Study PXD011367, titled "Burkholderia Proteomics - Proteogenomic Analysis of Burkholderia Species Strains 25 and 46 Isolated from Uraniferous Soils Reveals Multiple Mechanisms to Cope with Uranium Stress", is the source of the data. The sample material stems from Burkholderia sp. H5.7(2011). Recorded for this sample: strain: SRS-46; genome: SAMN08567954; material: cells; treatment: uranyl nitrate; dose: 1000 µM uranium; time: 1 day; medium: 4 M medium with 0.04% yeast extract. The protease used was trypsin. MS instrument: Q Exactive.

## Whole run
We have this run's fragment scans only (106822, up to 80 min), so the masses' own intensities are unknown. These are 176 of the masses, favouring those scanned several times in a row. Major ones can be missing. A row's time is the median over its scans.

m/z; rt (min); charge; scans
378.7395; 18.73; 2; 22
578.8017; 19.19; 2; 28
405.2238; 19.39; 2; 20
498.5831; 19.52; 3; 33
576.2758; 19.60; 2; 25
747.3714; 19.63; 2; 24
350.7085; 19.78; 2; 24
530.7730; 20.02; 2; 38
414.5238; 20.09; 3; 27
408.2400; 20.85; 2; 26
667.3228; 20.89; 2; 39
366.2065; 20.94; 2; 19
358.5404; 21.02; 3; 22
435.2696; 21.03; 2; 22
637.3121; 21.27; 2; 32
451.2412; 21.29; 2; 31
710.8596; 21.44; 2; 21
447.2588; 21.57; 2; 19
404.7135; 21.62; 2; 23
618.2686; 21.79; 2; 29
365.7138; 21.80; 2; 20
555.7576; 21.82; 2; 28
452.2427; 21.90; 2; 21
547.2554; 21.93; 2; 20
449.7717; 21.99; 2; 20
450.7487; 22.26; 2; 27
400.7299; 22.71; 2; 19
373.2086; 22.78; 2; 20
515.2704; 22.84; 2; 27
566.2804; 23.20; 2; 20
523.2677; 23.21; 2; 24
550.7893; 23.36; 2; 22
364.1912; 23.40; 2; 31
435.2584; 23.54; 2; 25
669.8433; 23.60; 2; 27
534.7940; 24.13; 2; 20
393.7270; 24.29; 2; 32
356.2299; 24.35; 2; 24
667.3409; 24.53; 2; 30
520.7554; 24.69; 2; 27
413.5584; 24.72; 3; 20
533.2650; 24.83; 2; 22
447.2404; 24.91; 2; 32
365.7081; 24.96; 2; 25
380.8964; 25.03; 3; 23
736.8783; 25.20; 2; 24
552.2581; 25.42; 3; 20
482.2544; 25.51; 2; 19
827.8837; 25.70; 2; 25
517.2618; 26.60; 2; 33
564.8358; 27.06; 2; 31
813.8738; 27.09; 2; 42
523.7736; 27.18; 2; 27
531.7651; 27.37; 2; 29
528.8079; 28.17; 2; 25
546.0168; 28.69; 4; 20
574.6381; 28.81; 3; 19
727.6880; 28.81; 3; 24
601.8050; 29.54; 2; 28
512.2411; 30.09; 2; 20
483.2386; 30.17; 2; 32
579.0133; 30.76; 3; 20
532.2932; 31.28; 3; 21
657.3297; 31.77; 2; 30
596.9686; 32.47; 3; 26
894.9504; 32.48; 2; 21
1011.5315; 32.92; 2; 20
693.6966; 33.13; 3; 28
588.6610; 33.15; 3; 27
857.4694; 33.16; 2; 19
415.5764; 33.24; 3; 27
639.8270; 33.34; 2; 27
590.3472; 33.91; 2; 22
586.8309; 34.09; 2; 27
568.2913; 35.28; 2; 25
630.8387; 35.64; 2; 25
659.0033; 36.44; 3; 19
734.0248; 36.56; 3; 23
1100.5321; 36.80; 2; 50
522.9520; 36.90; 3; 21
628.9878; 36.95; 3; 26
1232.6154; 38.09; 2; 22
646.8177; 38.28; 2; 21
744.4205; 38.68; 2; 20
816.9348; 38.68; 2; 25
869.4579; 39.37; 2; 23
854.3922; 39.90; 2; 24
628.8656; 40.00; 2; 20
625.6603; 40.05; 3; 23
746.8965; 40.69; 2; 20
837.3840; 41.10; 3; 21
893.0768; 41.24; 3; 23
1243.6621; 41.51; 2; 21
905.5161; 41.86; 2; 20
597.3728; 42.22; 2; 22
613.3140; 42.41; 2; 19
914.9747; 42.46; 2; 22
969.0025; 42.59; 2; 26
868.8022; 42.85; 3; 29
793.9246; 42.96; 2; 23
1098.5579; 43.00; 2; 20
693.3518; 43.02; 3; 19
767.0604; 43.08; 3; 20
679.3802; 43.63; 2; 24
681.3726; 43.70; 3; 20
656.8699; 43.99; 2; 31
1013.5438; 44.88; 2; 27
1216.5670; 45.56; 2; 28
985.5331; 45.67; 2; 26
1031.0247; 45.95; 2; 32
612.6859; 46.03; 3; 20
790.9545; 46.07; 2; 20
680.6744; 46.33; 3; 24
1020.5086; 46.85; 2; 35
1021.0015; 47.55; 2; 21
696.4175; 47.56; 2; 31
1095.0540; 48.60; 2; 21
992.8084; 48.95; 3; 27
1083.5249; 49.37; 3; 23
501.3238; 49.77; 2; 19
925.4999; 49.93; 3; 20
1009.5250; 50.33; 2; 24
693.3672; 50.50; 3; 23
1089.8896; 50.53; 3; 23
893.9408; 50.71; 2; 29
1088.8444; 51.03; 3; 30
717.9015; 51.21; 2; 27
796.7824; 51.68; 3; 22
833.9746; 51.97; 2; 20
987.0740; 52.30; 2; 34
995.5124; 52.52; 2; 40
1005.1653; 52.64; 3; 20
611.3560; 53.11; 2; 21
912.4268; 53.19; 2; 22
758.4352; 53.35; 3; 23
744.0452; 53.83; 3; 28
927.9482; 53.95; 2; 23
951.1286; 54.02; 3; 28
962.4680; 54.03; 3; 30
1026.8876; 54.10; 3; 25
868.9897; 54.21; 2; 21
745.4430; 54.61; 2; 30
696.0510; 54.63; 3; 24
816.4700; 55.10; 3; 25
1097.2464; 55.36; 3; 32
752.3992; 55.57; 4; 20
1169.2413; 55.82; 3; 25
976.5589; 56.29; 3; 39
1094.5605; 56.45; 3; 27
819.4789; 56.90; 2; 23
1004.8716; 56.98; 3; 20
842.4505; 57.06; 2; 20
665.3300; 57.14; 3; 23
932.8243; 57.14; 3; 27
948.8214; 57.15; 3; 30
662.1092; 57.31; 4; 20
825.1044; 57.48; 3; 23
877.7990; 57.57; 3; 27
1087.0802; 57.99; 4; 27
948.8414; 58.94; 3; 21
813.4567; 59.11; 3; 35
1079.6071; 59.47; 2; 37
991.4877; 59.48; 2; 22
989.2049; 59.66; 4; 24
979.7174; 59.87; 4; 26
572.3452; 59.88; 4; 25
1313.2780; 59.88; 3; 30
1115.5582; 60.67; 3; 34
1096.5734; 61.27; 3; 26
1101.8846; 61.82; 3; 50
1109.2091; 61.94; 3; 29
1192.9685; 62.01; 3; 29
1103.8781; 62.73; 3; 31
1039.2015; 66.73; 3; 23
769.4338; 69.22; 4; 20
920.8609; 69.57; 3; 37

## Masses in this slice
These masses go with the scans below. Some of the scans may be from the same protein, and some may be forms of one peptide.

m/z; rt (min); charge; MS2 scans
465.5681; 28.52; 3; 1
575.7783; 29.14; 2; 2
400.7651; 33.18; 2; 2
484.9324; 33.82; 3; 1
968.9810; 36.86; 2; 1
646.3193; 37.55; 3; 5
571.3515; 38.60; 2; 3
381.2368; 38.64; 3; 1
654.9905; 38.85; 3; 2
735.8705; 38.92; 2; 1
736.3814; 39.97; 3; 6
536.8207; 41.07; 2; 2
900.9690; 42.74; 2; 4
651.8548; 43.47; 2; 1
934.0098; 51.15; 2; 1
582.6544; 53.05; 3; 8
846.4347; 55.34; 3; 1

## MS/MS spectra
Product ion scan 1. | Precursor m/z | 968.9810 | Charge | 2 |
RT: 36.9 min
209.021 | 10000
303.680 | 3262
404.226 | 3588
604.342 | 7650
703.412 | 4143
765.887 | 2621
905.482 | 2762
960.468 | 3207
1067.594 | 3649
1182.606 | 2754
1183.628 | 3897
Potential peptides:
1) STAFGYQDHNLVTVTQR, 90%
Source protein: Sarcosine oxidase subunit alpha family protein (DF015_16460, A0AB74D693, Burkholderia ubonensis)
Peaks accounted for:
209.021 | 10000 <n/a>
303.680 | 3262 <n/a>
404.226 | 3588 <y3>
604.342 | 7650 <y5>
703.412 | 4143 <y6>
765.887 | 2621 <y13++>
905.482 | 2762 <n/a>
960.468 | 3207 <precursor-NH3++>
1067.594 | 3649 <y9>
1182.606 | 2754 <n/a>
1183.628 | 3897 <n/a>

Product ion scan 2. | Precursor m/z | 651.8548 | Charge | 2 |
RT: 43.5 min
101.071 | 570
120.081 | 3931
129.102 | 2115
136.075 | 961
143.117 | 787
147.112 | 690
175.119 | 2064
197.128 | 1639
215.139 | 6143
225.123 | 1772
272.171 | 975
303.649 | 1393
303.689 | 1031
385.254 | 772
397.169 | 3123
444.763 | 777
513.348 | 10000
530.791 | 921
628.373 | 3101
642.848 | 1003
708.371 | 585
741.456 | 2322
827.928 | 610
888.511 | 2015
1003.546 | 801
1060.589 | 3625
Potential peptides:
1) ELGDFLDPIRK, 99%
Source protein: a variant or close relative of Sarcosine oxidase subunit alpha family protein (DF015_16460, A0AB74D693, Burkholderia ubonensis)
Peaks accounted for:
101.071 | 570 <n/a>
120.081 | 3931 <immonium F>
129.102 | 2115 <y1-H2O>
136.075 | 961 <n/a>
143.117 | 787 <n/a>
147.112 | 690 <y1>
175.119 | 2064 <n/a>
197.128 | 1639 <n/a>
215.139 | 6143 <a2>
225.123 | 1772 <b2-H2O>
272.171 | 975 <n/a>
303.649 | 1393 <n/a>
303.689 | 1031 <n/a>
385.254 | 772 <n/a>
397.169 | 3123 <b4-H2O>
444.763 | 777 <y7++>
513.348 | 10000 <y4>
530.791 | 921 <y9++>
628.373 | 3101 <y5>
642.848 | 1003 <precursor-H2O++>
708.371 | 585 <n/a>
741.456 | 2322 <y6>
827.928 | 610 <n/a>
888.511 | 2015 <n/a>
1003.546 | 801 <y8>
1060.589 | 3625 <n/a>

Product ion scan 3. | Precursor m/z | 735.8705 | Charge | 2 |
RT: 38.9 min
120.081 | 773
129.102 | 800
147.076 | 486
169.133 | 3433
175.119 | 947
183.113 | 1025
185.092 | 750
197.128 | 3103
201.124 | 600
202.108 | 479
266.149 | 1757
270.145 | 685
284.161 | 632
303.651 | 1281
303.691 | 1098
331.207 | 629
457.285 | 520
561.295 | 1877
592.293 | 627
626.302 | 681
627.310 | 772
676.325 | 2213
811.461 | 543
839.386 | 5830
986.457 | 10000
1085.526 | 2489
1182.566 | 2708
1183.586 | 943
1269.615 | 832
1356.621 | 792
Potential peptides:
1) ISSPVFYDTEGVR isolated at M+1, 99%
Source protein: Sarcosine oxidase subunit alpha family protein (DF015_16460, A0AB74D693, Burkholderia ubonensis)
Peaks accounted for:
120.081 | 773 <immonium F>
129.102 | 800 <n/a>
147.076 | 486 <n/a>
169.133 | 3433 <int PV-CO>
175.119 | 947 <y1>
183.113 | 1025 <b2-H2O>
185.092 | 750 <int SP>
197.128 | 3103 <int PV>
201.124 | 600 <b2>
202.108 | 479 <n/a>
266.149 | 1757 <int SPV-H2O>
270.145 | 685 <b3-H2O>
284.161 | 632 <int SPV>
303.651 | 1281 <n/a>
303.691 | 1098 <n/a>
331.207 | 629 <y3>
457.285 | 520 <n/a>
561.295 | 1877 <y5>
592.293 | 627 <n/a>
626.302 | 681 <y11-H2O++>
627.310 | 772 <n/a>
676.325 | 2213 <y6>
811.461 | 543 <n/a>
839.386 | 5830 <y7>
986.457 | 10000 <y8>
1085.526 | 2489 <y9>
1182.566 | 2708 <y10>
1183.586 | 943 <n/a>
1269.615 | 832 <y11>
1356.621 | 792 <y12>

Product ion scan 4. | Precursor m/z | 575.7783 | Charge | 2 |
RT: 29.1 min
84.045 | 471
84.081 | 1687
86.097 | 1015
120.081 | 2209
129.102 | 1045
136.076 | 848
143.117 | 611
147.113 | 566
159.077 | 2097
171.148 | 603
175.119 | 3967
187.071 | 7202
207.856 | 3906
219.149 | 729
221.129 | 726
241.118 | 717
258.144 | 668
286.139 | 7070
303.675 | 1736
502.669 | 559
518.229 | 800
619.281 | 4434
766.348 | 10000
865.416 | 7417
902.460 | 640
Potential peptides:
1) DAVVFTNNDR, 99%
Source protein: Sarcosine oxidase subunit alpha family protein (DF015_16460, A0AB74D693, Burkholderia ubonensis)
Peaks accounted for:
84.045 | 471 <n/a>
84.081 | 1687 <n/a>
86.097 | 1015 <n/a>
120.081 | 2209 <immonium F>
129.102 | 1045 <n/a>
136.076 | 848 <n/a>
143.117 | 611 <n/a>
147.113 | 566 <n/a>
159.077 | 2097 <a2>
171.148 | 603 <n/a>
175.119 | 3967 <y1>
187.071 | 7202 <b2>
207.856 | 3906 <n/a>
219.149 | 729 <n/a>
221.129 | 726 <n/a>
241.118 | 717 <n/a>
258.144 | 668 <a3>
286.139 | 7070 <b3>
303.675 | 1736 <n/a>
502.669 | 559 <n/a>
518.229 | 800 <y4>
619.281 | 4434 <y5>
766.348 | 10000 <y6>
865.416 | 7417 <y7>
902.460 | 640 <n/a>

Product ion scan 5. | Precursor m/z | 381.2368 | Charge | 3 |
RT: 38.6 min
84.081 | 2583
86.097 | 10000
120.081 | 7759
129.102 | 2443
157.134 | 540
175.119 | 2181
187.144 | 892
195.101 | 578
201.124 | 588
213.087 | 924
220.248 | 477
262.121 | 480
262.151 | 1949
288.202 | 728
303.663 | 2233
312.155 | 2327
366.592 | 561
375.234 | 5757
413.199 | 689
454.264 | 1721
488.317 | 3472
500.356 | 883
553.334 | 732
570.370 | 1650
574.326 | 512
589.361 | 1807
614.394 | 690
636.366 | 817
Potential peptides:
1) KLPDVTILSR, 99%
Source protein: Sarcosine oxidase subunit alpha family protein (DF015_16460, A0AB74D693, Burkholderia ubonensis)
Peaks accounted for:
84.081 | 2583 <immonium K-NH3>
86.097 | 10000 <immonium L/I>
120.081 | 7759 <n/a>
129.102 | 2443 <n/a>
157.134 | 540 <n/a>
175.119 | 2181 <y1>
187.144 | 892 <n/a>
195.101 | 578 <n/a>
201.124 | 588 <int VT>
213.087 | 924 <int PD>
220.248 | 477 <n/a>
262.121 | 480 <n/a>
262.151 | 1949 <y2>
288.202 | 728 <n/a>
303.663 | 2233 <n/a>
312.155 | 2327 <int PDV>
366.592 | 561 <n/a>
375.234 | 5757 <y3>
413.199 | 689 <int PDVT>
454.264 | 1721 <b4>
488.317 | 3472 <y4>
500.356 | 883 <n/a>
553.334 | 732 <b5>
570.370 | 1650 <n/a>
574.326 | 512 <n/a>
589.361 | 1807 <y5>
614.394 | 690 <n/a>
636.366 | 817 <b6-H2O>

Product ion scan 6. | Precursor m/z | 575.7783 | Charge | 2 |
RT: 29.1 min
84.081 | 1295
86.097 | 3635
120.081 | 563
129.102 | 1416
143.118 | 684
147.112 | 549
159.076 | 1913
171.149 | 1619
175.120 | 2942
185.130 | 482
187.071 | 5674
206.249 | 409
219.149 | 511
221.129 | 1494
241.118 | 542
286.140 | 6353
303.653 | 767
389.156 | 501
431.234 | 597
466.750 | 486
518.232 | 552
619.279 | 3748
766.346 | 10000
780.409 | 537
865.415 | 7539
Same precursor as scan 4 and at about the same time. The peaks in common include scan 4's b2, b3, y1, y4, y5, y6 and y7.
Potential peptides:
1) DAVVFTNNDR, 99%
Source protein: Sarcosine oxidase subunit alpha family protein (DF015_16460, A0AB74D693, Burkholderia ubonensis)
Peaks accounted for:
84.081 | 1295 <n/a>
86.097 | 3635 <n/a>
120.081 | 563 <immonium F>
129.102 | 1416 <n/a>
143.118 | 684 <n/a>
147.112 | 549 <n/a>
159.076 | 1913 <a2>
171.149 | 1619 <n/a>
175.120 | 2942 <y1>
185.130 | 482 <n/a>
187.071 | 5674 <b2>
206.249 | 409 <n/a>
219.149 | 511 <n/a>
221.129 | 1494 <n/a>
241.118 | 542 <n/a>
286.140 | 6353 <b3>
303.653 | 767 <n/a>
389.156 | 501 <n/a>
431.234 | 597 <n/a>
466.750 | 486 <n/a>
518.232 | 552 <y4>
619.279 | 3748 <y5>
766.346 | 10000 <y6>
780.409 | 537 <n/a>
865.415 | 7539 <y7>

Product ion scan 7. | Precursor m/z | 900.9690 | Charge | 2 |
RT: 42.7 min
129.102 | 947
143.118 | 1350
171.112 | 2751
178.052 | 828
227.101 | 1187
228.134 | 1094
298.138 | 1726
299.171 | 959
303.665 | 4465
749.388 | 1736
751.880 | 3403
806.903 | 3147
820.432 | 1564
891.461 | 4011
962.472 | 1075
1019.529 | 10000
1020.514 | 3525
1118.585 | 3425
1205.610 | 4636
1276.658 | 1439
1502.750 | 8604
Potential peptides:
1) AVQPEASVGAAAGEFGLAR, 99%
Source protein: Sarcosine oxidase subunit alpha family protein (DF015_16460, A0AB74D693, Burkholderia ubonensis)
Peaks accounted for:
129.102 | 947 <n/a>
143.118 | 1350 <a2>
171.112 | 2751 <b2>
178.052 | 828 <n/a>
227.101 | 1187 <int PE>
228.134 | 1094 <int VQ>
298.138 | 1726 <int PEA>
299.171 | 959 <b3>
303.665 | 4465 <n/a>
749.388 | 1736 <y7>
751.880 | 3403 <y16++>
806.903 | 3147 <y17-H2O++>
820.432 | 1564 <y8>
891.461 | 4011 <y9>
962.472 | 1075 <n/a>
1019.529 | 10000 <y11>
1020.514 | 3525 <n/a>
1118.585 | 3425 <y12>
1205.610 | 4636 <y13>
1276.658 | 1439 <y14>
1502.750 | 8604 <y16>

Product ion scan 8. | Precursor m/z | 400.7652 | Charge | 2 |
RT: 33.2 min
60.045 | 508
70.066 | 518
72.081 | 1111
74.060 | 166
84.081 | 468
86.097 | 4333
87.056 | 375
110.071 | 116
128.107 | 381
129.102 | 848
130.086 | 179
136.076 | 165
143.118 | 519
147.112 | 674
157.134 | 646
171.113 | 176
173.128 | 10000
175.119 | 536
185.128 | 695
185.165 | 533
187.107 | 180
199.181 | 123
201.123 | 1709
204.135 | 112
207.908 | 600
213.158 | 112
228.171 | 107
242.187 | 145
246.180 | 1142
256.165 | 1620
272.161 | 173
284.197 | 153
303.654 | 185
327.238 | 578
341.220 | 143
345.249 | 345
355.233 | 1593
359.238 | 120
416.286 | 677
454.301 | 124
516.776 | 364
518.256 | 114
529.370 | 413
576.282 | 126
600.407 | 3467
Potential peptides:
1) SIALAVVK, 99%
Source protein: Sarcosine oxidase subunit alpha family protein (DF015_16460, A0AB74D693, Burkholderia ubonensis)
Peaks accounted for:
60.045 | 508 <a1>
70.066 | 518 <n/a>
72.081 | 1111 <immonium V>
74.060 | 166 <n/a>
84.081 | 468 <immonium K-NH3>
86.097 | 4333 <immonium L/I>
87.056 | 375 <n/a>
110.071 | 116 <n/a>
128.107 | 381 <n/a>
129.102 | 848 <y1-H2O>
130.086 | 179 <y1-NH3>
136.076 | 165 <n/a>
143.118 | 519 <int AV-CO>
147.112 | 674 <y1>
157.134 | 646 <int IA-CO>
171.113 | 176 <int AV>
173.128 | 10000 <a2>
175.119 | 536 <n/a>
185.128 | 695 <int IA>
185.165 | 533 <n/a>
187.107 | 180 <n/a>
199.181 | 123 <n/a>
201.123 | 1709 <b2>
204.135 | 112 <n/a>
207.908 | 600 <n/a>
213.158 | 112 <n/a>
228.171 | 107 <y2-H2O>
242.187 | 145 <n/a>
246.180 | 1142 <y2>
256.165 | 1620 <int ALA>
272.161 | 173 <b3>
284.197 | 153 <int LAV>
303.654 | 185 <n/a>
327.238 | 578 <y3-H2O>
341.220 | 143 <n/a>
345.249 | 345 <y3>
355.233 | 1593 <int ALAV>
359.238 | 120 <n/a>
416.286 | 677 <y4>
454.301 | 124 <n/a>
516.776 | 364 <n/a>
518.256 | 114 <n/a>
529.370 | 413 <y5>
576.282 | 126 <n/a>
600.407 | 3467 <y6>

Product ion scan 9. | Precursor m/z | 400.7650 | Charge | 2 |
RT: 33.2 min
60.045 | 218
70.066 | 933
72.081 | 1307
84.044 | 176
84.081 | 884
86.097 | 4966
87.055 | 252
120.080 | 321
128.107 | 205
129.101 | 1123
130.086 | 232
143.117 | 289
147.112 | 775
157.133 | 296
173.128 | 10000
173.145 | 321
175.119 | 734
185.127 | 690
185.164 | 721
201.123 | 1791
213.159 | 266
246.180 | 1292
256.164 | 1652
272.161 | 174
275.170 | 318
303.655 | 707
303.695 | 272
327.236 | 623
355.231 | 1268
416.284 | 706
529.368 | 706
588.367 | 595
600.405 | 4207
Same precursor as scan 8 and at about the same time. The peaks in common include scan 8's b2, b3, y1, y2, y4, y5 and y6.
Potential peptides:
1) SIALAVVK, 98%
Source protein: Sarcosine oxidase subunit alpha family protein (DF015_16460, A0AB74D693, Burkholderia ubonensis)
Peaks accounted for:
60.045 | 218 <a1>
70.066 | 933 <n/a>
72.081 | 1307 <immonium V>
84.044 | 176 <n/a>
84.081 | 884 <immonium K-NH3>
86.097 | 4966 <immonium L/I>
87.055 | 252 <n/a>
120.080 | 321 <n/a>
128.107 | 205 <n/a>
129.101 | 1123 <y1-H2O>
130.086 | 232 <y1-NH3>
143.117 | 289 <n/a>
147.112 | 775 <y1>
157.133 | 296 <int IA-CO>
173.128 | 10000 <a2>
173.145 | 321 <n/a>
175.119 | 734 <n/a>
185.127 | 690 <int IA>
185.164 | 721 <n/a>
201.123 | 1791 <b2>
213.159 | 266 <n/a>
246.180 | 1292 <y2>
256.164 | 1652 <int ALA>
272.161 | 174 <b3>
275.170 | 318 <n/a>
303.655 | 707 <n/a>
303.695 | 272 <n/a>
327.236 | 623 <y3-H2O>
355.231 | 1268 <int ALAV>
416.284 | 706 <y4>
529.368 | 706 <y5>
588.367 | 595 <n/a>
600.405 | 4207 <y6>

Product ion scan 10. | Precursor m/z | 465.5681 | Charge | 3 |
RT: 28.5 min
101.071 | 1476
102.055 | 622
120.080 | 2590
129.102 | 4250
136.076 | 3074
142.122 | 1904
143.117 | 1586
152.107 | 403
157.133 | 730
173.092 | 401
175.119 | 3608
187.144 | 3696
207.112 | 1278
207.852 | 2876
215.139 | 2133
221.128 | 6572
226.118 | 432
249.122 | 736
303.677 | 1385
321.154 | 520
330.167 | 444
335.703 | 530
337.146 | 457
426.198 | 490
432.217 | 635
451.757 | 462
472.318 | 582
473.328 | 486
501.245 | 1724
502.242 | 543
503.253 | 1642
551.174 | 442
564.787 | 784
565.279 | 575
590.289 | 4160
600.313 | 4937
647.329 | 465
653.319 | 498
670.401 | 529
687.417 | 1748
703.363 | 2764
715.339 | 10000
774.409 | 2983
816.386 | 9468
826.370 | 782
Potential peptides:
1) TFEDKALSAQER, 99%
Source protein: DNA mismatch repair protein MutS (mutS, A0ABM6NPS4, Burkholderia cepacia)
Peaks accounted for:
101.071 | 1476 <immonium Q>
102.055 | 622 <immonium E>
120.080 | 2590 <immonium F>
129.102 | 4250 <n/a>
136.076 | 3074 <n/a>
142.122 | 1904 <n/a>
143.117 | 1586 <n/a>
152.107 | 403 <n/a>
157.133 | 730 <n/a>
173.092 | 401 <n/a>
175.119 | 3608 <y1>
187.144 | 3696 <n/a>
207.112 | 1278 <n/a>
207.852 | 2876 <n/a>
215.139 | 2133 <n/a>
221.128 | 6572 <a2>
226.118 | 432 <n/a>
249.122 | 736 <b2>
303.677 | 1385 <n/a>
321.154 | 520 <n/a>
330.167 | 444 <n/a>
335.703 | 530 <n/a>
337.146 | 457 <n/a>
426.198 | 490 <n/a>
432.217 | 635 <y3>
451.757 | 462 <y8++>
472.318 | 582 <n/a>
473.328 | 486 <n/a>
501.245 | 1724 <n/a>
502.242 | 543 <n/a>
503.253 | 1642 <y4>
551.174 | 442 <n/a>
564.787 | 784 <y10-H2O++>
565.279 | 575 <y10-NH3++>
590.289 | 4160 <y5>
600.313 | 4937 <n/a>
647.329 | 465 <y11++>
653.319 | 498 <n/a>
670.401 | 529 <n/a>
687.417 | 1748 <n/a>
703.363 | 2764 <y6>
715.339 | 10000 <n/a>
774.409 | 2983 <y7>
816.386 | 9468 <n/a>
826.370 | 782 <n/a>
Likely co-fragmented peptide: ITDVYYR, 2+, precursor 465.24. Ions: b2 215.139, b3 330.167, y3 501.245, y4 600.313, y5 715.339, y6 816.386

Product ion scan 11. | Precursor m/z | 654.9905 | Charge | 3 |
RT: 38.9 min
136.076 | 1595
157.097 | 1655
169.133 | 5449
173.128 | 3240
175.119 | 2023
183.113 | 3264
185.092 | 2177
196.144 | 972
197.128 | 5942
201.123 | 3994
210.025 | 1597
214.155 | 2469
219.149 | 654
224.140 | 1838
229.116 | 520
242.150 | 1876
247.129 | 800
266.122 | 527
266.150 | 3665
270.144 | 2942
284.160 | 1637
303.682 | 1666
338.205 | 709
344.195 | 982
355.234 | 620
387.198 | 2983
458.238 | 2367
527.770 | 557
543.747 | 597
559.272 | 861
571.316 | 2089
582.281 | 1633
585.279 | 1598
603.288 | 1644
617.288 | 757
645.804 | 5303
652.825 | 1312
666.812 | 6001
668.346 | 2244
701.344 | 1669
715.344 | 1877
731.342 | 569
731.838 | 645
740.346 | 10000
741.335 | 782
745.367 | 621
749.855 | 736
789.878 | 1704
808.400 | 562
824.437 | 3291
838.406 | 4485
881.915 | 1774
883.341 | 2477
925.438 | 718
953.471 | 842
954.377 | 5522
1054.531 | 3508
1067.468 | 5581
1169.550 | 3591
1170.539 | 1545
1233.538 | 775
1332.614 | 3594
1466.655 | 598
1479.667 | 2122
Potential peptides:
1) ISSPVFYDTEGVRQHVE, 99%
Source protein: Sarcosine oxidase subunit alpha family protein (DF015_16460, A0AB74D693, Burkholderia ubonensis)
Peaks accounted for:
136.076 | 1595 <immonium Y>
157.097 | 1655 <int GV>
169.133 | 5449 <int PV-CO>
173.128 | 3240 <a2>
175.119 | 2023 <n/a>
183.113 | 3264 <b2-H2O>
185.092 | 2177 <int SP>
196.144 | 972 <n/a>
197.128 | 5942 <int PV>
201.123 | 3994 <b2>
210.025 | 1597 <n/a>
214.155 | 2469 <n/a>
219.149 | 654 <n/a>
224.140 | 1838 <n/a>
229.116 | 520 <y2-H2O>
242.150 | 1876 <n/a>
247.129 | 800 <y2>
266.122 | 527 <int QH>
266.150 | 3665 <int SPV-H2O>
270.144 | 2942 <b3-H2O>
284.160 | 1637 <int SPV>
303.682 | 1666 <n/a>
338.205 | 709 <n/a>
344.195 | 982 <int PVF>
355.234 | 620 <n/a>
387.198 | 2983 <n/a>
458.238 | 2367 <n/a>
527.770 | 557 <y9++>
543.747 | 597 <n/a>
559.272 | 861 <y14+++>
571.316 | 2089 <n/a>
582.281 | 1633 <n/a>
585.279 | 1598 <y10++>
603.288 | 1644 <n/a>
617.288 | 757 <n/a>
645.804 | 5303 <n/a>
652.825 | 1312 <n/a>
666.812 | 6001 <y11++>
668.346 | 2244 <y5>
701.344 | 1669 <n/a>
715.344 | 1877 <n/a>
731.342 | 569 <y12-H2O++>
731.838 | 645 <y12-NH3++>
740.346 | 10000 <y12++>
741.335 | 782 <n/a>
745.367 | 621 <n/a>
749.855 | 736 <n/a>
789.878 | 1704 <y13++>
808.400 | 562 <n/a>
824.437 | 3291 <y7>
838.406 | 4485 <y14++>
881.915 | 1774 <y15++>
883.341 | 2477 <n/a>
925.438 | 718 <y16++>
953.471 | 842 <y8>
954.377 | 5522 <n/a>
1054.531 | 3508 <y9>
1067.468 | 5581 <n/a>
1169.550 | 3591 <y10>
1170.539 | 1545 <n/a>
1233.538 | 775 <n/a>
1332.614 | 3594 <y11>
1466.655 | 598 <n/a>
1479.667 | 2122 <y12>

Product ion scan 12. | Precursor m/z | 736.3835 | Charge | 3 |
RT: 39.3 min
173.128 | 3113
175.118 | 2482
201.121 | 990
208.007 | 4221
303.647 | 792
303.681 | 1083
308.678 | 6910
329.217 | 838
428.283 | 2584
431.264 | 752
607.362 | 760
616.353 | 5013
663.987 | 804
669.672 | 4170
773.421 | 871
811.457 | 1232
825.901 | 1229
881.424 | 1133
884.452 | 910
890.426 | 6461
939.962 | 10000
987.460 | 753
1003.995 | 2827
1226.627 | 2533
Potential peptides:
1) SLKVENETEYIGLDPSTRR, 90%
Source protein: a variant or close relative of DNA mismatch repair protein MutS (mutS, A0ABM6NPS4, Burkholderia cepacia)
Peaks accounted for:
173.128 | 3113 <a2>
175.118 | 2482 <y1>
201.121 | 990 <b2>
208.007 | 4221 <n/a>
303.647 | 792 <n/a>
303.681 | 1083 <n/a>
308.678 | 6910 <y5++>
329.217 | 838 <b3>
428.283 | 2584 <b4>
431.264 | 752 <n/a>
607.362 | 760 <n/a>
616.353 | 5013 <y5>
663.987 | 804 <n/a>
669.672 | 4170 <y17+++>
773.421 | 871 <n/a>
811.457 | 1232 <n/a>
825.901 | 1229 <y14++>
881.424 | 1133 <y15-H2O++>
884.452 | 910 <y8-NH3>
890.426 | 6461 <y15++>
939.962 | 10000 <y16++>
987.460 | 753 <n/a>
1003.995 | 2827 <y17++>
1226.627 | 2533 <n/a>

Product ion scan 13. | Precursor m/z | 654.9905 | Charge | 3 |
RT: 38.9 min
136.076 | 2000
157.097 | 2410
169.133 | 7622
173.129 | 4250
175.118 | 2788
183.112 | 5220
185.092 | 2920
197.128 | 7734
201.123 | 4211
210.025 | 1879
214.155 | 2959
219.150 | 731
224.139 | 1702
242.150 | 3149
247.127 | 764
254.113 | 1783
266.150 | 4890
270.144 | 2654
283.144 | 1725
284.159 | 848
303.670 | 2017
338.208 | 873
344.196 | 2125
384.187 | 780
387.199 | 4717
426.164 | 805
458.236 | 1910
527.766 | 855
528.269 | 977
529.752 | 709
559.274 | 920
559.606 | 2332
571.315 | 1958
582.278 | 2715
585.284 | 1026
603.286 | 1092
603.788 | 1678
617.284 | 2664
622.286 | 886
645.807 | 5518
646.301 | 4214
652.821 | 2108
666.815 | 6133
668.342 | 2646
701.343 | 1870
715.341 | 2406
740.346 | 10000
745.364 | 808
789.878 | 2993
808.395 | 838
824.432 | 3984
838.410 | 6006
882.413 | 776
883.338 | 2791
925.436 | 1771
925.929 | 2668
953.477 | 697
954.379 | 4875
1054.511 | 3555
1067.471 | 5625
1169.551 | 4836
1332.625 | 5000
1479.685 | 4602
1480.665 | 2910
The same precursor as scan 11 and at about the same time. Shared peaks include scan 11's y11, y11++, y12, y12++, y13++, y14++, y14+++ and y16++.
Potential peptides:
1) ISSPVFYDTEGVRQHVE, 99%
Source protein: Sarcosine oxidase subunit alpha family protein (DF015_16460, A0AB74D693, Burkholderia ubonensis)
Peaks accounted for:
136.076 | 2000 <immonium Y>
157.097 | 2410 <int GV>
169.133 | 7622 <int PV-CO>
173.129 | 4250 <a2>
175.118 | 2788 <n/a>
183.112 | 5220 <b2-H2O>
185.092 | 2920 <int SP>
197.128 | 7734 <int PV>
201.123 | 4211 <b2>
210.025 | 1879 <n/a>
214.155 | 2959 <n/a>
219.150 | 731 <n/a>
224.139 | 1702 <n/a>
242.150 | 3149 <n/a>
247.127 | 764 <y2>
254.113 | 1783 <n/a>
266.150 | 4890 <int SPV-H2O>
270.144 | 2654 <b3-H2O>
283.144 | 1725 <n/a>
284.159 | 848 <int SPV>
303.670 | 2017 <n/a>
338.208 | 873 <n/a>
344.196 | 2125 <int PVF>
384.187 | 780 <y3>
387.199 | 4717 <n/a>
426.164 | 805 <int FYD>
458.236 | 1910 <n/a>
527.766 | 855 <y9++>
528.269 | 977 <y9++ 13C>
529.752 | 709 <n/a>
559.274 | 920 <y14+++>
559.606 | 2332 <n/a>
571.315 | 1958 <n/a>
582.278 | 2715 <n/a>
585.284 | 1026 <y10++>
603.286 | 1092 <n/a>
603.788 | 1678 <n/a>
617.284 | 2664 <n/a>
622.286 | 886 <int PVFYD>
645.807 | 5518 <n/a>
646.301 | 4214 <n/a>
652.821 | 2108 <n/a>
666.815 | 6133 <y11++>
668.342 | 2646 <y5>
701.343 | 1870 <n/a>
715.341 | 2406 <n/a>
740.346 | 10000 <y12++>
745.364 | 808 <n/a>
789.878 | 2993 <y13++>
808.395 | 838 <n/a>
824.432 | 3984 <y7>
838.410 | 6006 <y14++>
882.413 | 776 <n/a>
883.338 | 2791 <n/a>
925.436 | 1771 <y16++>
925.929 | 2668 <y16++ 13C>
953.477 | 697 <y8>
954.379 | 4875 <n/a>
1054.511 | 3555 <y9>
1067.471 | 5625 <n/a>
1169.551 | 4836 <y10>
1332.625 | 5000 <y11>
1479.685 | 4602 <y12>
1480.665 | 2910 <n/a>

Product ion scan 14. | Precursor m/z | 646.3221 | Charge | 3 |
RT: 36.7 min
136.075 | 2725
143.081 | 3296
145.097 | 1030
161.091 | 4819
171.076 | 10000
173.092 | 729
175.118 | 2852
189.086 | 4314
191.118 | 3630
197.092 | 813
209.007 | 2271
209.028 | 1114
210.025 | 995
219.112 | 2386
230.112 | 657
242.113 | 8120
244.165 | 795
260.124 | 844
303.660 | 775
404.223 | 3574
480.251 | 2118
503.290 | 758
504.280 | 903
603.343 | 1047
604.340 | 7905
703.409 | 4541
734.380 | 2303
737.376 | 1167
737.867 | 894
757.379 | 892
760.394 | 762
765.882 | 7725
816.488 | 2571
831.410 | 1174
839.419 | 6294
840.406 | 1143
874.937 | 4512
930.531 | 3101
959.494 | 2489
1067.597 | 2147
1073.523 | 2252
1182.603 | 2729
Same neutral mass as scan 1, in a different charge state and at about the same time. Shared peaks include that scan's y3, y5, y6, y9 and y13++.
Potential peptides:
1) STAFGYQDHNLVTVTQR, 99%
Source protein: Sarcosine oxidase subunit alpha family protein (DF015_16460, A0AB74D693, Burkholderia ubonensis)
Peaks accounted for:
136.075 | 2725 <immonium Y>
143.081 | 3296 <n/a>
145.097 | 1030 <int TA-CO>
161.091 | 4819 <a2>
171.076 | 10000 <b2-H2O>
173.092 | 729 <int TA>
175.118 | 2852 <y1>
189.086 | 4314 <b2>
191.118 | 3630 <int AF-CO>
197.092 | 813 <n/a>
209.007 | 2271 <n/a>
209.028 | 1114 <n/a>
210.025 | 995 <n/a>
219.112 | 2386 <int AF>
230.112 | 657 <int TQ>
242.113 | 8120 <b3-H2O>
244.165 | 795 <n/a>
260.124 | 844 <b3>
303.660 | 775 <n/a>
404.223 | 3574 <y3>
480.251 | 2118 <n/a>
503.290 | 758 <y4>
504.280 | 903 <n/a>
603.343 | 1047 <n/a>
604.340 | 7905 <y5>
703.409 | 4541 <y6>
734.380 | 2303 <n/a>
737.376 | 1167 <y12++>
737.867 | 894 <n/a>
757.379 | 892 <y13-NH3++>
760.394 | 762 <n/a>
765.882 | 7725 <y13++>
816.488 | 2571 <y7>
831.410 | 1174 <n/a>
839.419 | 6294 <y14++>
840.406 | 1143 <n/a>
874.937 | 4512 <y15++>
930.531 | 3101 <y8>
959.494 | 2489 <n/a>
1067.597 | 2147 <y9>
1073.523 | 2252 <n/a>
1182.603 | 2729 <y10>

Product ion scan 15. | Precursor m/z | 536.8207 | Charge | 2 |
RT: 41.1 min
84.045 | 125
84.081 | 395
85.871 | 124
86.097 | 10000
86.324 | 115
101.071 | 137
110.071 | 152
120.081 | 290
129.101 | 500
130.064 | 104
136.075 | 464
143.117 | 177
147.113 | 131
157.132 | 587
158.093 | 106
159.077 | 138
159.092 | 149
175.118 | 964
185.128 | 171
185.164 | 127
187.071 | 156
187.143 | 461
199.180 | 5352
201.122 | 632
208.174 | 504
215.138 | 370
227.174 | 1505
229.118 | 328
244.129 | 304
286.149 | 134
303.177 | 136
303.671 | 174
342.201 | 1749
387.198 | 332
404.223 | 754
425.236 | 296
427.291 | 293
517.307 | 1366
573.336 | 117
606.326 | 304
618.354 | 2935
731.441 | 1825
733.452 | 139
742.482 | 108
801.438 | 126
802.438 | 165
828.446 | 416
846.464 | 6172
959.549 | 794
Potential peptides:
1) LLDLTLTQR, 99%
Source protein: DNA mismatch repair protein MutS (mutS, A0ABM6NPS4, Burkholderia cepacia)
Peaks accounted for:
84.045 | 125 <immonium Q-NH3>
84.081 | 395 <n/a>
85.871 | 124 <n/a>
86.097 | 10000 <immonium L/I>
86.324 | 115 <n/a>
101.071 | 137 <immonium Q>
110.071 | 152 <n/a>
120.081 | 290 <n/a>
129.101 | 500 <n/a>
130.064 | 104 <n/a>
136.075 | 464 <n/a>
143.117 | 177 <n/a>
147.113 | 131 <n/a>
157.132 | 587 <n/a>
158.093 | 106 <y1-NH3>
159.077 | 138 <n/a>
159.092 | 149 <n/a>
175.118 | 964 <y1>
185.128 | 171 <n/a>
185.164 | 127 <n/a>
187.071 | 156 <n/a>
187.143 | 461 <int LT-CO>
199.180 | 5352 <a2>
201.122 | 632 <int LD-CO>
208.174 | 504 <n/a>
215.138 | 370 <int LT>
227.174 | 1505 <b2>
229.118 | 328 <int LD>
244.129 | 304 <n/a>
286.149 | 134 <y2-NH3>
303.177 | 136 <y2>
303.671 | 174 <n/a>
342.201 | 1749 <b3>
387.198 | 332 <y3-NH3>
404.223 | 754 <y3>
425.236 | 296 <n/a>
427.291 | 293 <n/a>
517.307 | 1366 <y4>
573.336 | 117 <n/a>
606.326 | 304 <n/a>
618.354 | 2935 <y5>
731.441 | 1825 <y6>
733.452 | 139 <n/a>
742.482 | 108 <n/a>
801.438 | 126 <n/a>
802.438 | 165 <n/a>
828.446 | 416 <y7-H2O>
846.464 | 6172 <y7>
959.549 | 794 <y8>

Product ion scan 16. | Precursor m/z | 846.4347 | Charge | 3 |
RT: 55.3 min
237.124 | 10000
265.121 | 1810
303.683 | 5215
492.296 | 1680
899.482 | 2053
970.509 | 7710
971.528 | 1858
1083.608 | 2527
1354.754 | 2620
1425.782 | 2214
Potential peptides:
1) TYQGFQGDTLASALLANGVHFVAR isolated at M+1, 45%
2) TYQ[Deamidated]GFQGDTLASALLANGVHFVAR, 25%
3) TYQGFQ[Deamidated]GDTLASALLANGVHFVAR, 15%
The extra dalton could be deamidation or an isotope peak.
Source protein: Sarcosine oxidase subunit alpha family protein (DF015_16460, A0AB74D693, Burkholderia ubonensis)
Peaks accounted for (best match):
237.124 | 10000 <a2>
265.121 | 1810 <b2>
303.683 | 5215 <n/a>
492.296 | 1680 <y4>
899.482 | 2053 <y8>
970.509 | 7710 <y9>
971.528 | 1858 <n/a>
1083.608 | 2527 <y10>
1354.754 | 2620 <y13>
1425.782 | 2214 <y14>

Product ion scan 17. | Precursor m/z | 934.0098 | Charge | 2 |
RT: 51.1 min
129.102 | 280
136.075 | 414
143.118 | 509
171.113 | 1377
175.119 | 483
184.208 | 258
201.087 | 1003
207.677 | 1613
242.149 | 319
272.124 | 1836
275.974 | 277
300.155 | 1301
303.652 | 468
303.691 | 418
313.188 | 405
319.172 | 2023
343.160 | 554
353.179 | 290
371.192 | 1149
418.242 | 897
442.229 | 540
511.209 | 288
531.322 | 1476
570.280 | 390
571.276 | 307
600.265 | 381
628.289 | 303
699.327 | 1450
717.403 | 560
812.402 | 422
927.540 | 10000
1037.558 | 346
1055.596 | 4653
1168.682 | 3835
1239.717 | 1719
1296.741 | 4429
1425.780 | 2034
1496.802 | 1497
Potential peptides:
1) VAEAAEGALQPLWLVGSR, 99%
Source protein: Sarcosine oxidase subunit alpha family protein (DF015_16460, A0AB74D693, Burkholderia ubonensis)
Peaks accounted for:
129.102 | 280 <n/a>
136.075 | 414 <n/a>
143.118 | 509 <a2>
171.113 | 1377 <b2>
175.119 | 483 <y1>
184.208 | 258 <n/a>
201.087 | 1003 <int AE>
207.677 | 1613 <n/a>
242.149 | 319 <int LQ>
272.124 | 1836 <int AEA>
275.974 | 277 <n/a>
300.155 | 1301 <b3>
303.652 | 468 <n/a>
303.691 | 418 <n/a>
313.188 | 405 <int ALQ>
319.172 | 2023 <y3>
343.160 | 554 <int AEAA>
353.179 | 290 <b4-H2O>
371.192 | 1149 <b4>
418.242 | 897 <y4>
442.229 | 540 <b5>
511.209 | 288 <n/a>
531.322 | 1476 <y5>
570.280 | 390 <n/a>
571.276 | 307 <b6>
600.265 | 381 <n/a>
628.289 | 303 <b7>
699.327 | 1450 <b8>
717.403 | 560 <y6>
812.402 | 422 <n/a>
927.540 | 10000 <y8>
1037.558 | 346 <n/a>
1055.596 | 4653 <y9>
1168.682 | 3835 <y10>
1239.717 | 1719 <y11>
1296.741 | 4429 <y12>
1425.780 | 2034 <y13>
1496.802 | 1497 <n/a>

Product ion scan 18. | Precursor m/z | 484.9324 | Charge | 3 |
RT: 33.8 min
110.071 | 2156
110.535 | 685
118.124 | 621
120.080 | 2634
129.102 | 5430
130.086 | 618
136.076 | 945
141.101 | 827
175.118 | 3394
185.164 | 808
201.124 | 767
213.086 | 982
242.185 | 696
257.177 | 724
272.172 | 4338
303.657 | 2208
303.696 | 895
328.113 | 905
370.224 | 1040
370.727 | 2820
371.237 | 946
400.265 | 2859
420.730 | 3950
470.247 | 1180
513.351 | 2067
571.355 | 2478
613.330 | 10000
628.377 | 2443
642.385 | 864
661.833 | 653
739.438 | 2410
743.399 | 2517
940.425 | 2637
Potential peptides:
1) LRDIDPDDLKPR, 99%
Source protein: DNA mismatch repair protein MutS (mutS, A0ABM6NPS4, Burkholderia cepacia)
Peaks accounted for:
110.071 | 2156 <n/a>
110.535 | 685 <n/a>
118.124 | 621 <n/a>
120.080 | 2634 <n/a>
129.102 | 5430 <n/a>
130.086 | 618 <n/a>
136.076 | 945 <n/a>
141.101 | 827 <n/a>
175.118 | 3394 <y1>
185.164 | 808 <n/a>
201.124 | 767 <n/a>
213.086 | 982 <int DP>
242.185 | 696 <int LK>
257.177 | 724 <y4++>
272.172 | 4338 <y2>
303.657 | 2208 <n/a>
303.696 | 895 <n/a>
328.113 | 905 <int DPD>
370.224 | 1040 <n/a>
370.727 | 2820 <n/a>
371.237 | 946 <n/a>
400.265 | 2859 <y3>
420.730 | 3950 <y7++>
470.247 | 1180 <n/a>
513.351 | 2067 <y4>
571.355 | 2478 <n/a>
613.330 | 10000 <b5>
628.377 | 2443 <y5>
642.385 | 864 <n/a>
661.833 | 653 <y11-NH3++>
739.438 | 2410 <n/a>
743.399 | 2517 <y6>
940.425 | 2637 <b8>

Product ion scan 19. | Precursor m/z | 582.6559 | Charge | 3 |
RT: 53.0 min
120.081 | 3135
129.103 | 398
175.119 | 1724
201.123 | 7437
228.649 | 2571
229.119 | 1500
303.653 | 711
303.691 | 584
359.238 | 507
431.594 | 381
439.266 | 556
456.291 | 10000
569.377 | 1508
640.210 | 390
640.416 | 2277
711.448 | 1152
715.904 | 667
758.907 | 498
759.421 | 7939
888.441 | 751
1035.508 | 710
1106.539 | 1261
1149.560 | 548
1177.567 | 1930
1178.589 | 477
Potential peptides:
1) DLSSLRDTFAALPALR, 99%
Source protein: DNA mismatch repair protein MutS (mutS, A0ABM6NPS4, Burkholderia cepacia)
Peaks accounted for:
120.081 | 3135 <immonium F>
129.103 | 398 <n/a>
175.119 | 1724 <y1>
201.123 | 7437 <a2>
228.649 | 2571 <y4++>
229.119 | 1500 <b2>
303.653 | 711 <n/a>
303.691 | 584 <n/a>
359.238 | 507 <y3>
431.594 | 381 <n/a>
439.266 | 556 <y4-NH3>
456.291 | 10000 <y4>
569.377 | 1508 <y5>
640.210 | 390 <n/a>
640.416 | 2277 <y6>
711.448 | 1152 <y7>
715.904 | 667 <y13++>
758.907 | 498 <n/a>
759.421 | 7939 <y14++>
888.441 | 751 <b8>
1035.508 | 710 <b9>
1106.539 | 1261 <b10>
1149.560 | 548 <n/a>
1177.567 | 1930 <b11>
1178.589 | 477 <n/a>

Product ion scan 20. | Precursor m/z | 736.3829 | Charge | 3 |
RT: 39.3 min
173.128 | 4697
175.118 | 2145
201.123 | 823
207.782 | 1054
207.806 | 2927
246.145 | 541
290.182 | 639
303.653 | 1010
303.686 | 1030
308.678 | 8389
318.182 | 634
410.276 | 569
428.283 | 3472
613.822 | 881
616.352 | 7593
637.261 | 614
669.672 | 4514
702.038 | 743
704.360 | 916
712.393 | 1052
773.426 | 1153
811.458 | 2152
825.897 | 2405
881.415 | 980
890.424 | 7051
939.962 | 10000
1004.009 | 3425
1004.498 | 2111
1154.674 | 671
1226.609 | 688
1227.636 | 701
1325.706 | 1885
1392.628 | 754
Same precursor as scan 12 and at about the same time. Recurring here: scan 12's y1, y5, y5++, y14++, y15++, y16++, y17++ and y17+++.
Potential peptides:
1) SLKVENETEYIGLDPSTRR, 90%
Source protein: a variant or close relative of DNA mismatch repair protein MutS (mutS, A0ABM6NPS4, Burkholderia cepacia)
Peaks accounted for:
173.128 | 4697 <a2>
175.118 | 2145 <y1>
201.123 | 823 <b2>
207.782 | 1054 <n/a>
207.806 | 2927 <n/a>
246.145 | 541 <n/a>
290.182 | 639 <n/a>
303.653 | 1010 <n/a>
303.686 | 1030 <n/a>
308.678 | 8389 <y5++>
318.182 | 634 <n/a>
410.276 | 569 <b4-H2O>
428.283 | 3472 <b4>
613.822 | 881 <n/a>
616.352 | 7593 <y5>
637.261 | 614 <n/a>
669.672 | 4514 <y17+++>
702.038 | 743 <n/a>
704.360 | 916 <y12++>
712.393 | 1052 <n/a>
773.426 | 1153 <n/a>
811.458 | 2152 <n/a>
825.897 | 2405 <y14++>
881.415 | 980 <y15-H2O++>
890.424 | 7051 <y15++>
939.962 | 10000 <y16++>
1004.009 | 3425 <y17++>
1004.498 | 2111 <n/a>
1154.674 | 671 <n/a>
1226.609 | 688 <n/a>
1227.636 | 701 <n/a>
1325.706 | 1885 <n/a>
1392.628 | 754 <n/a>

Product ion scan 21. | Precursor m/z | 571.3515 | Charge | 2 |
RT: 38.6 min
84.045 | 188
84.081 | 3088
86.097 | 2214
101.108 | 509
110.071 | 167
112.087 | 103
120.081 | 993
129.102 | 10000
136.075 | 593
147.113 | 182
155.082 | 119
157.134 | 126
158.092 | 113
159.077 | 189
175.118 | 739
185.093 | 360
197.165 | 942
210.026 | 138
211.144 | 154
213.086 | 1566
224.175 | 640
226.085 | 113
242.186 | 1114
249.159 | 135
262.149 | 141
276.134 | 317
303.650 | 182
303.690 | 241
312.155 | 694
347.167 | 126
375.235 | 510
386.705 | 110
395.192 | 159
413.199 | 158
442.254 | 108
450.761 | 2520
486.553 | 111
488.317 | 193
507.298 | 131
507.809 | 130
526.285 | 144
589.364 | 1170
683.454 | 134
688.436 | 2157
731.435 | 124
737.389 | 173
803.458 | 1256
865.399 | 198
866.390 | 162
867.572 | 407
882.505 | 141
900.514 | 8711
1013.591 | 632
Same neutral mass as scan 5, at another charge and at about the same time. The peaks in common include that scan's y1, y2, y3, y4 and y5.
Potential peptides:
1) KLPDVTILSR, 99%
Source protein: Sarcosine oxidase subunit alpha family protein (DF015_16460, A0AB74D693, Burkholderia ubonensis)
Peaks accounted for:
84.045 | 188 <n/a>
84.081 | 3088 <immonium K-NH3>
86.097 | 2214 <immonium L/I>
101.108 | 509 <a1>
110.071 | 167 <n/a>
112.087 | 103 <immonium R-NH3>
120.081 | 993 <n/a>
129.102 | 10000 <n/a>
136.075 | 593 <n/a>
147.113 | 182 <n/a>
155.082 | 119 <n/a>
157.134 | 126 <n/a>
158.092 | 113 <y1-NH3>
159.077 | 189 <n/a>
175.118 | 739 <y1>
185.093 | 360 <int PD-CO>
197.165 | 942 <n/a>
210.026 | 138 <n/a>
211.144 | 154 <int LP>
213.086 | 1566 <int PD>
224.175 | 640 <b2-H2O>
226.085 | 113 <n/a>
242.186 | 1114 <b2>
249.159 | 135 <n/a>
262.149 | 141 <y2>
276.134 | 317 <n/a>
303.650 | 182 <n/a>
303.690 | 241 <n/a>
312.155 | 694 <int PDV>
347.167 | 126 <n/a>
375.235 | 510 <y3>
386.705 | 110 <n/a>
395.192 | 159 <n/a>
413.199 | 158 <int PDVT>
442.254 | 108 <y8-NH3++>
450.761 | 2520 <y8++>
486.553 | 111 <n/a>
488.317 | 193 <y4>
507.298 | 131 <y9++>
507.809 | 130 <n/a>
526.285 | 144 <int PDVTI>
589.364 | 1170 <y5>
683.454 | 134 <n/a>
688.436 | 2157 <y6>
731.435 | 124 <n/a>
737.389 | 173 <n/a>
803.458 | 1256 <y7>
865.399 | 198 <n/a>
866.390 | 162 <n/a>
867.572 | 407 <n/a>
882.505 | 141 <y8-H2O>
900.514 | 8711 <y8>
1013.591 | 632 <y9>

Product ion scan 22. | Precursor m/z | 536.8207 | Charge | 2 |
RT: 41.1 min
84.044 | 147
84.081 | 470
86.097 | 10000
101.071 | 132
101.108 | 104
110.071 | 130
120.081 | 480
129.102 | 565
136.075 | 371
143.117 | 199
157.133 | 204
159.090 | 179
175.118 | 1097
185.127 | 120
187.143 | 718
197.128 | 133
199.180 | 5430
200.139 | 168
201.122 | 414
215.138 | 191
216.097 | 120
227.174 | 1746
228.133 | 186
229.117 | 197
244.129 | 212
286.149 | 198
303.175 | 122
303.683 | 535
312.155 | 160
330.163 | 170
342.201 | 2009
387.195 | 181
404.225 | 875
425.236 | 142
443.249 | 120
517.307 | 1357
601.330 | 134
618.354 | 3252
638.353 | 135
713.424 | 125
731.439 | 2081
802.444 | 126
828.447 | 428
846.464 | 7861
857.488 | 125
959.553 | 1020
Same precursor as scan 15 and at about the same time. Shared peaks include scan 15's y1, y2, y3, y4, y5, y6, y7 and y8.
Potential peptides:
1) LLDLTLTQR, 99%
Source protein: DNA mismatch repair protein MutS (mutS, A0ABM6NPS4, Burkholderia cepacia)
Peaks accounted for:
84.044 | 147 <immonium Q-NH3>
84.081 | 470 <n/a>
86.097 | 10000 <immonium L/I>
101.071 | 132 <immonium Q>
101.108 | 104 <n/a>
110.071 | 130 <n/a>
120.081 | 480 <n/a>
129.102 | 565 <n/a>
136.075 | 371 <n/a>
143.117 | 199 <n/a>
157.133 | 204 <n/a>
159.090 | 179 <n/a>
175.118 | 1097 <y1>
185.127 | 120 <n/a>
187.143 | 718 <int LT-CO>
197.128 | 133 <int LT-H2O>
199.180 | 5430 <a2>
200.139 | 168 <n/a>
201.122 | 414 <int LD-CO>
215.138 | 191 <int LT>
216.097 | 120 <n/a>
227.174 | 1746 <b2>
228.133 | 186 <n/a>
229.117 | 197 <int LD>
244.129 | 212 <n/a>
286.149 | 198 <y2-NH3>
303.175 | 122 <y2>
303.683 | 535 <n/a>
312.155 | 160 <int DLT-H2O>
330.163 | 170 <int DLT>
342.201 | 2009 <b3>
387.195 | 181 <y3-NH3>
404.225 | 875 <y3>
425.236 | 142 <n/a>
443.249 | 120 <int LDLT>
517.307 | 1357 <y4>
601.330 | 134 <y5-NH3>
618.354 | 3252 <y5>
638.353 | 135 <n/a>
713.424 | 125 <y6-H2O>
731.439 | 2081 <y6>
802.444 | 126 <n/a>
828.447 | 428 <y7-H2O>
846.464 | 7861 <y7>
857.488 | 125 <n/a>
959.553 | 1020 <y8>

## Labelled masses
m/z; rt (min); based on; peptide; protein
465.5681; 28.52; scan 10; TFEDKALSAQER; mutS
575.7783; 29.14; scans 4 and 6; DAVVFTNNDR; Sarcosine oxidase subunit alpha family protein (A0AB74D693)
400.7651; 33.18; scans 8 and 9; SIALAVVK; Sarcosine oxidase subunit alpha family protein (A0AB74D693)
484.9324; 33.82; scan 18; LRDIDPDDLKPR; mutS
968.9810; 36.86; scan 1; STAFGYQDHNLVTVTQR; Sarcosine oxidase subunit alpha family protein (A0AB74D693)
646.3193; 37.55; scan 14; STAFGYQDHNLVTVTQR; Sarcosine oxidase subunit alpha family protein (A0AB74D693)
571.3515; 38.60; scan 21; KLPDVTILSR; Sarcosine oxidase subunit alpha family protein (A0AB74D693)
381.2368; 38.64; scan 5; KLPDVTILSR; Sarcosine oxidase subunit alpha family protein (A0AB74D693)
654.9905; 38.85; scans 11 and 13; ISSPVFYDTEGVRQHVE; Sarcosine oxidase subunit alpha family protein (A0AB74D693)
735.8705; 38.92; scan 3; ISSPVFYDTEGVR isolated at M+1; Sarcosine oxidase subunit alpha family protein (A0AB74D693)
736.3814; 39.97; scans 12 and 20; SLKVENETEYIGLDPSTRR; a variant or close relative of mutS
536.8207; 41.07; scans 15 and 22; LLDLTLTQR; mutS
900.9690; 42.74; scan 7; AVQPEASVGAAAGEFGLAR; Sarcosine oxidase subunit alpha family protein (A0AB74D693)
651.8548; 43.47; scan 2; ELGDFLDPIRK; a variant or close relative of Sarcosine oxidase subunit alpha family protein (A0AB74D693)
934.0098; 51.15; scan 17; VAEAAEGALQPLWLVGSR; Sarcosine oxidase subunit alpha family protein (A0AB74D693)
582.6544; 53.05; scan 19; DLSSLRDTFAALPALR; mutS
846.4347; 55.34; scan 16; TYQGFQGDTLASALLANGVHFVAR isolated at M+1 (uncertain); Sarcosine oxidase subunit alpha family protein (A0AB74D693)

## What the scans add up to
- Scans 1, 2, 3, 4, 5, 6, 7, 8, 9, 11, 13, 14, 16, 17 and 21: 10 peptides of Sarcosine oxidase subunit alpha family protein (DF015_16460, A0AB74D693, Burkholderia ubonensis) or of its close relatives.
- Scans 10, 12, 15, 18, 19, 20 and 22: 5 peptides of DNA mismatch repair protein MutS (mutS, A0ABM6NPS4, Burkholderia cepacia) or of its close relatives.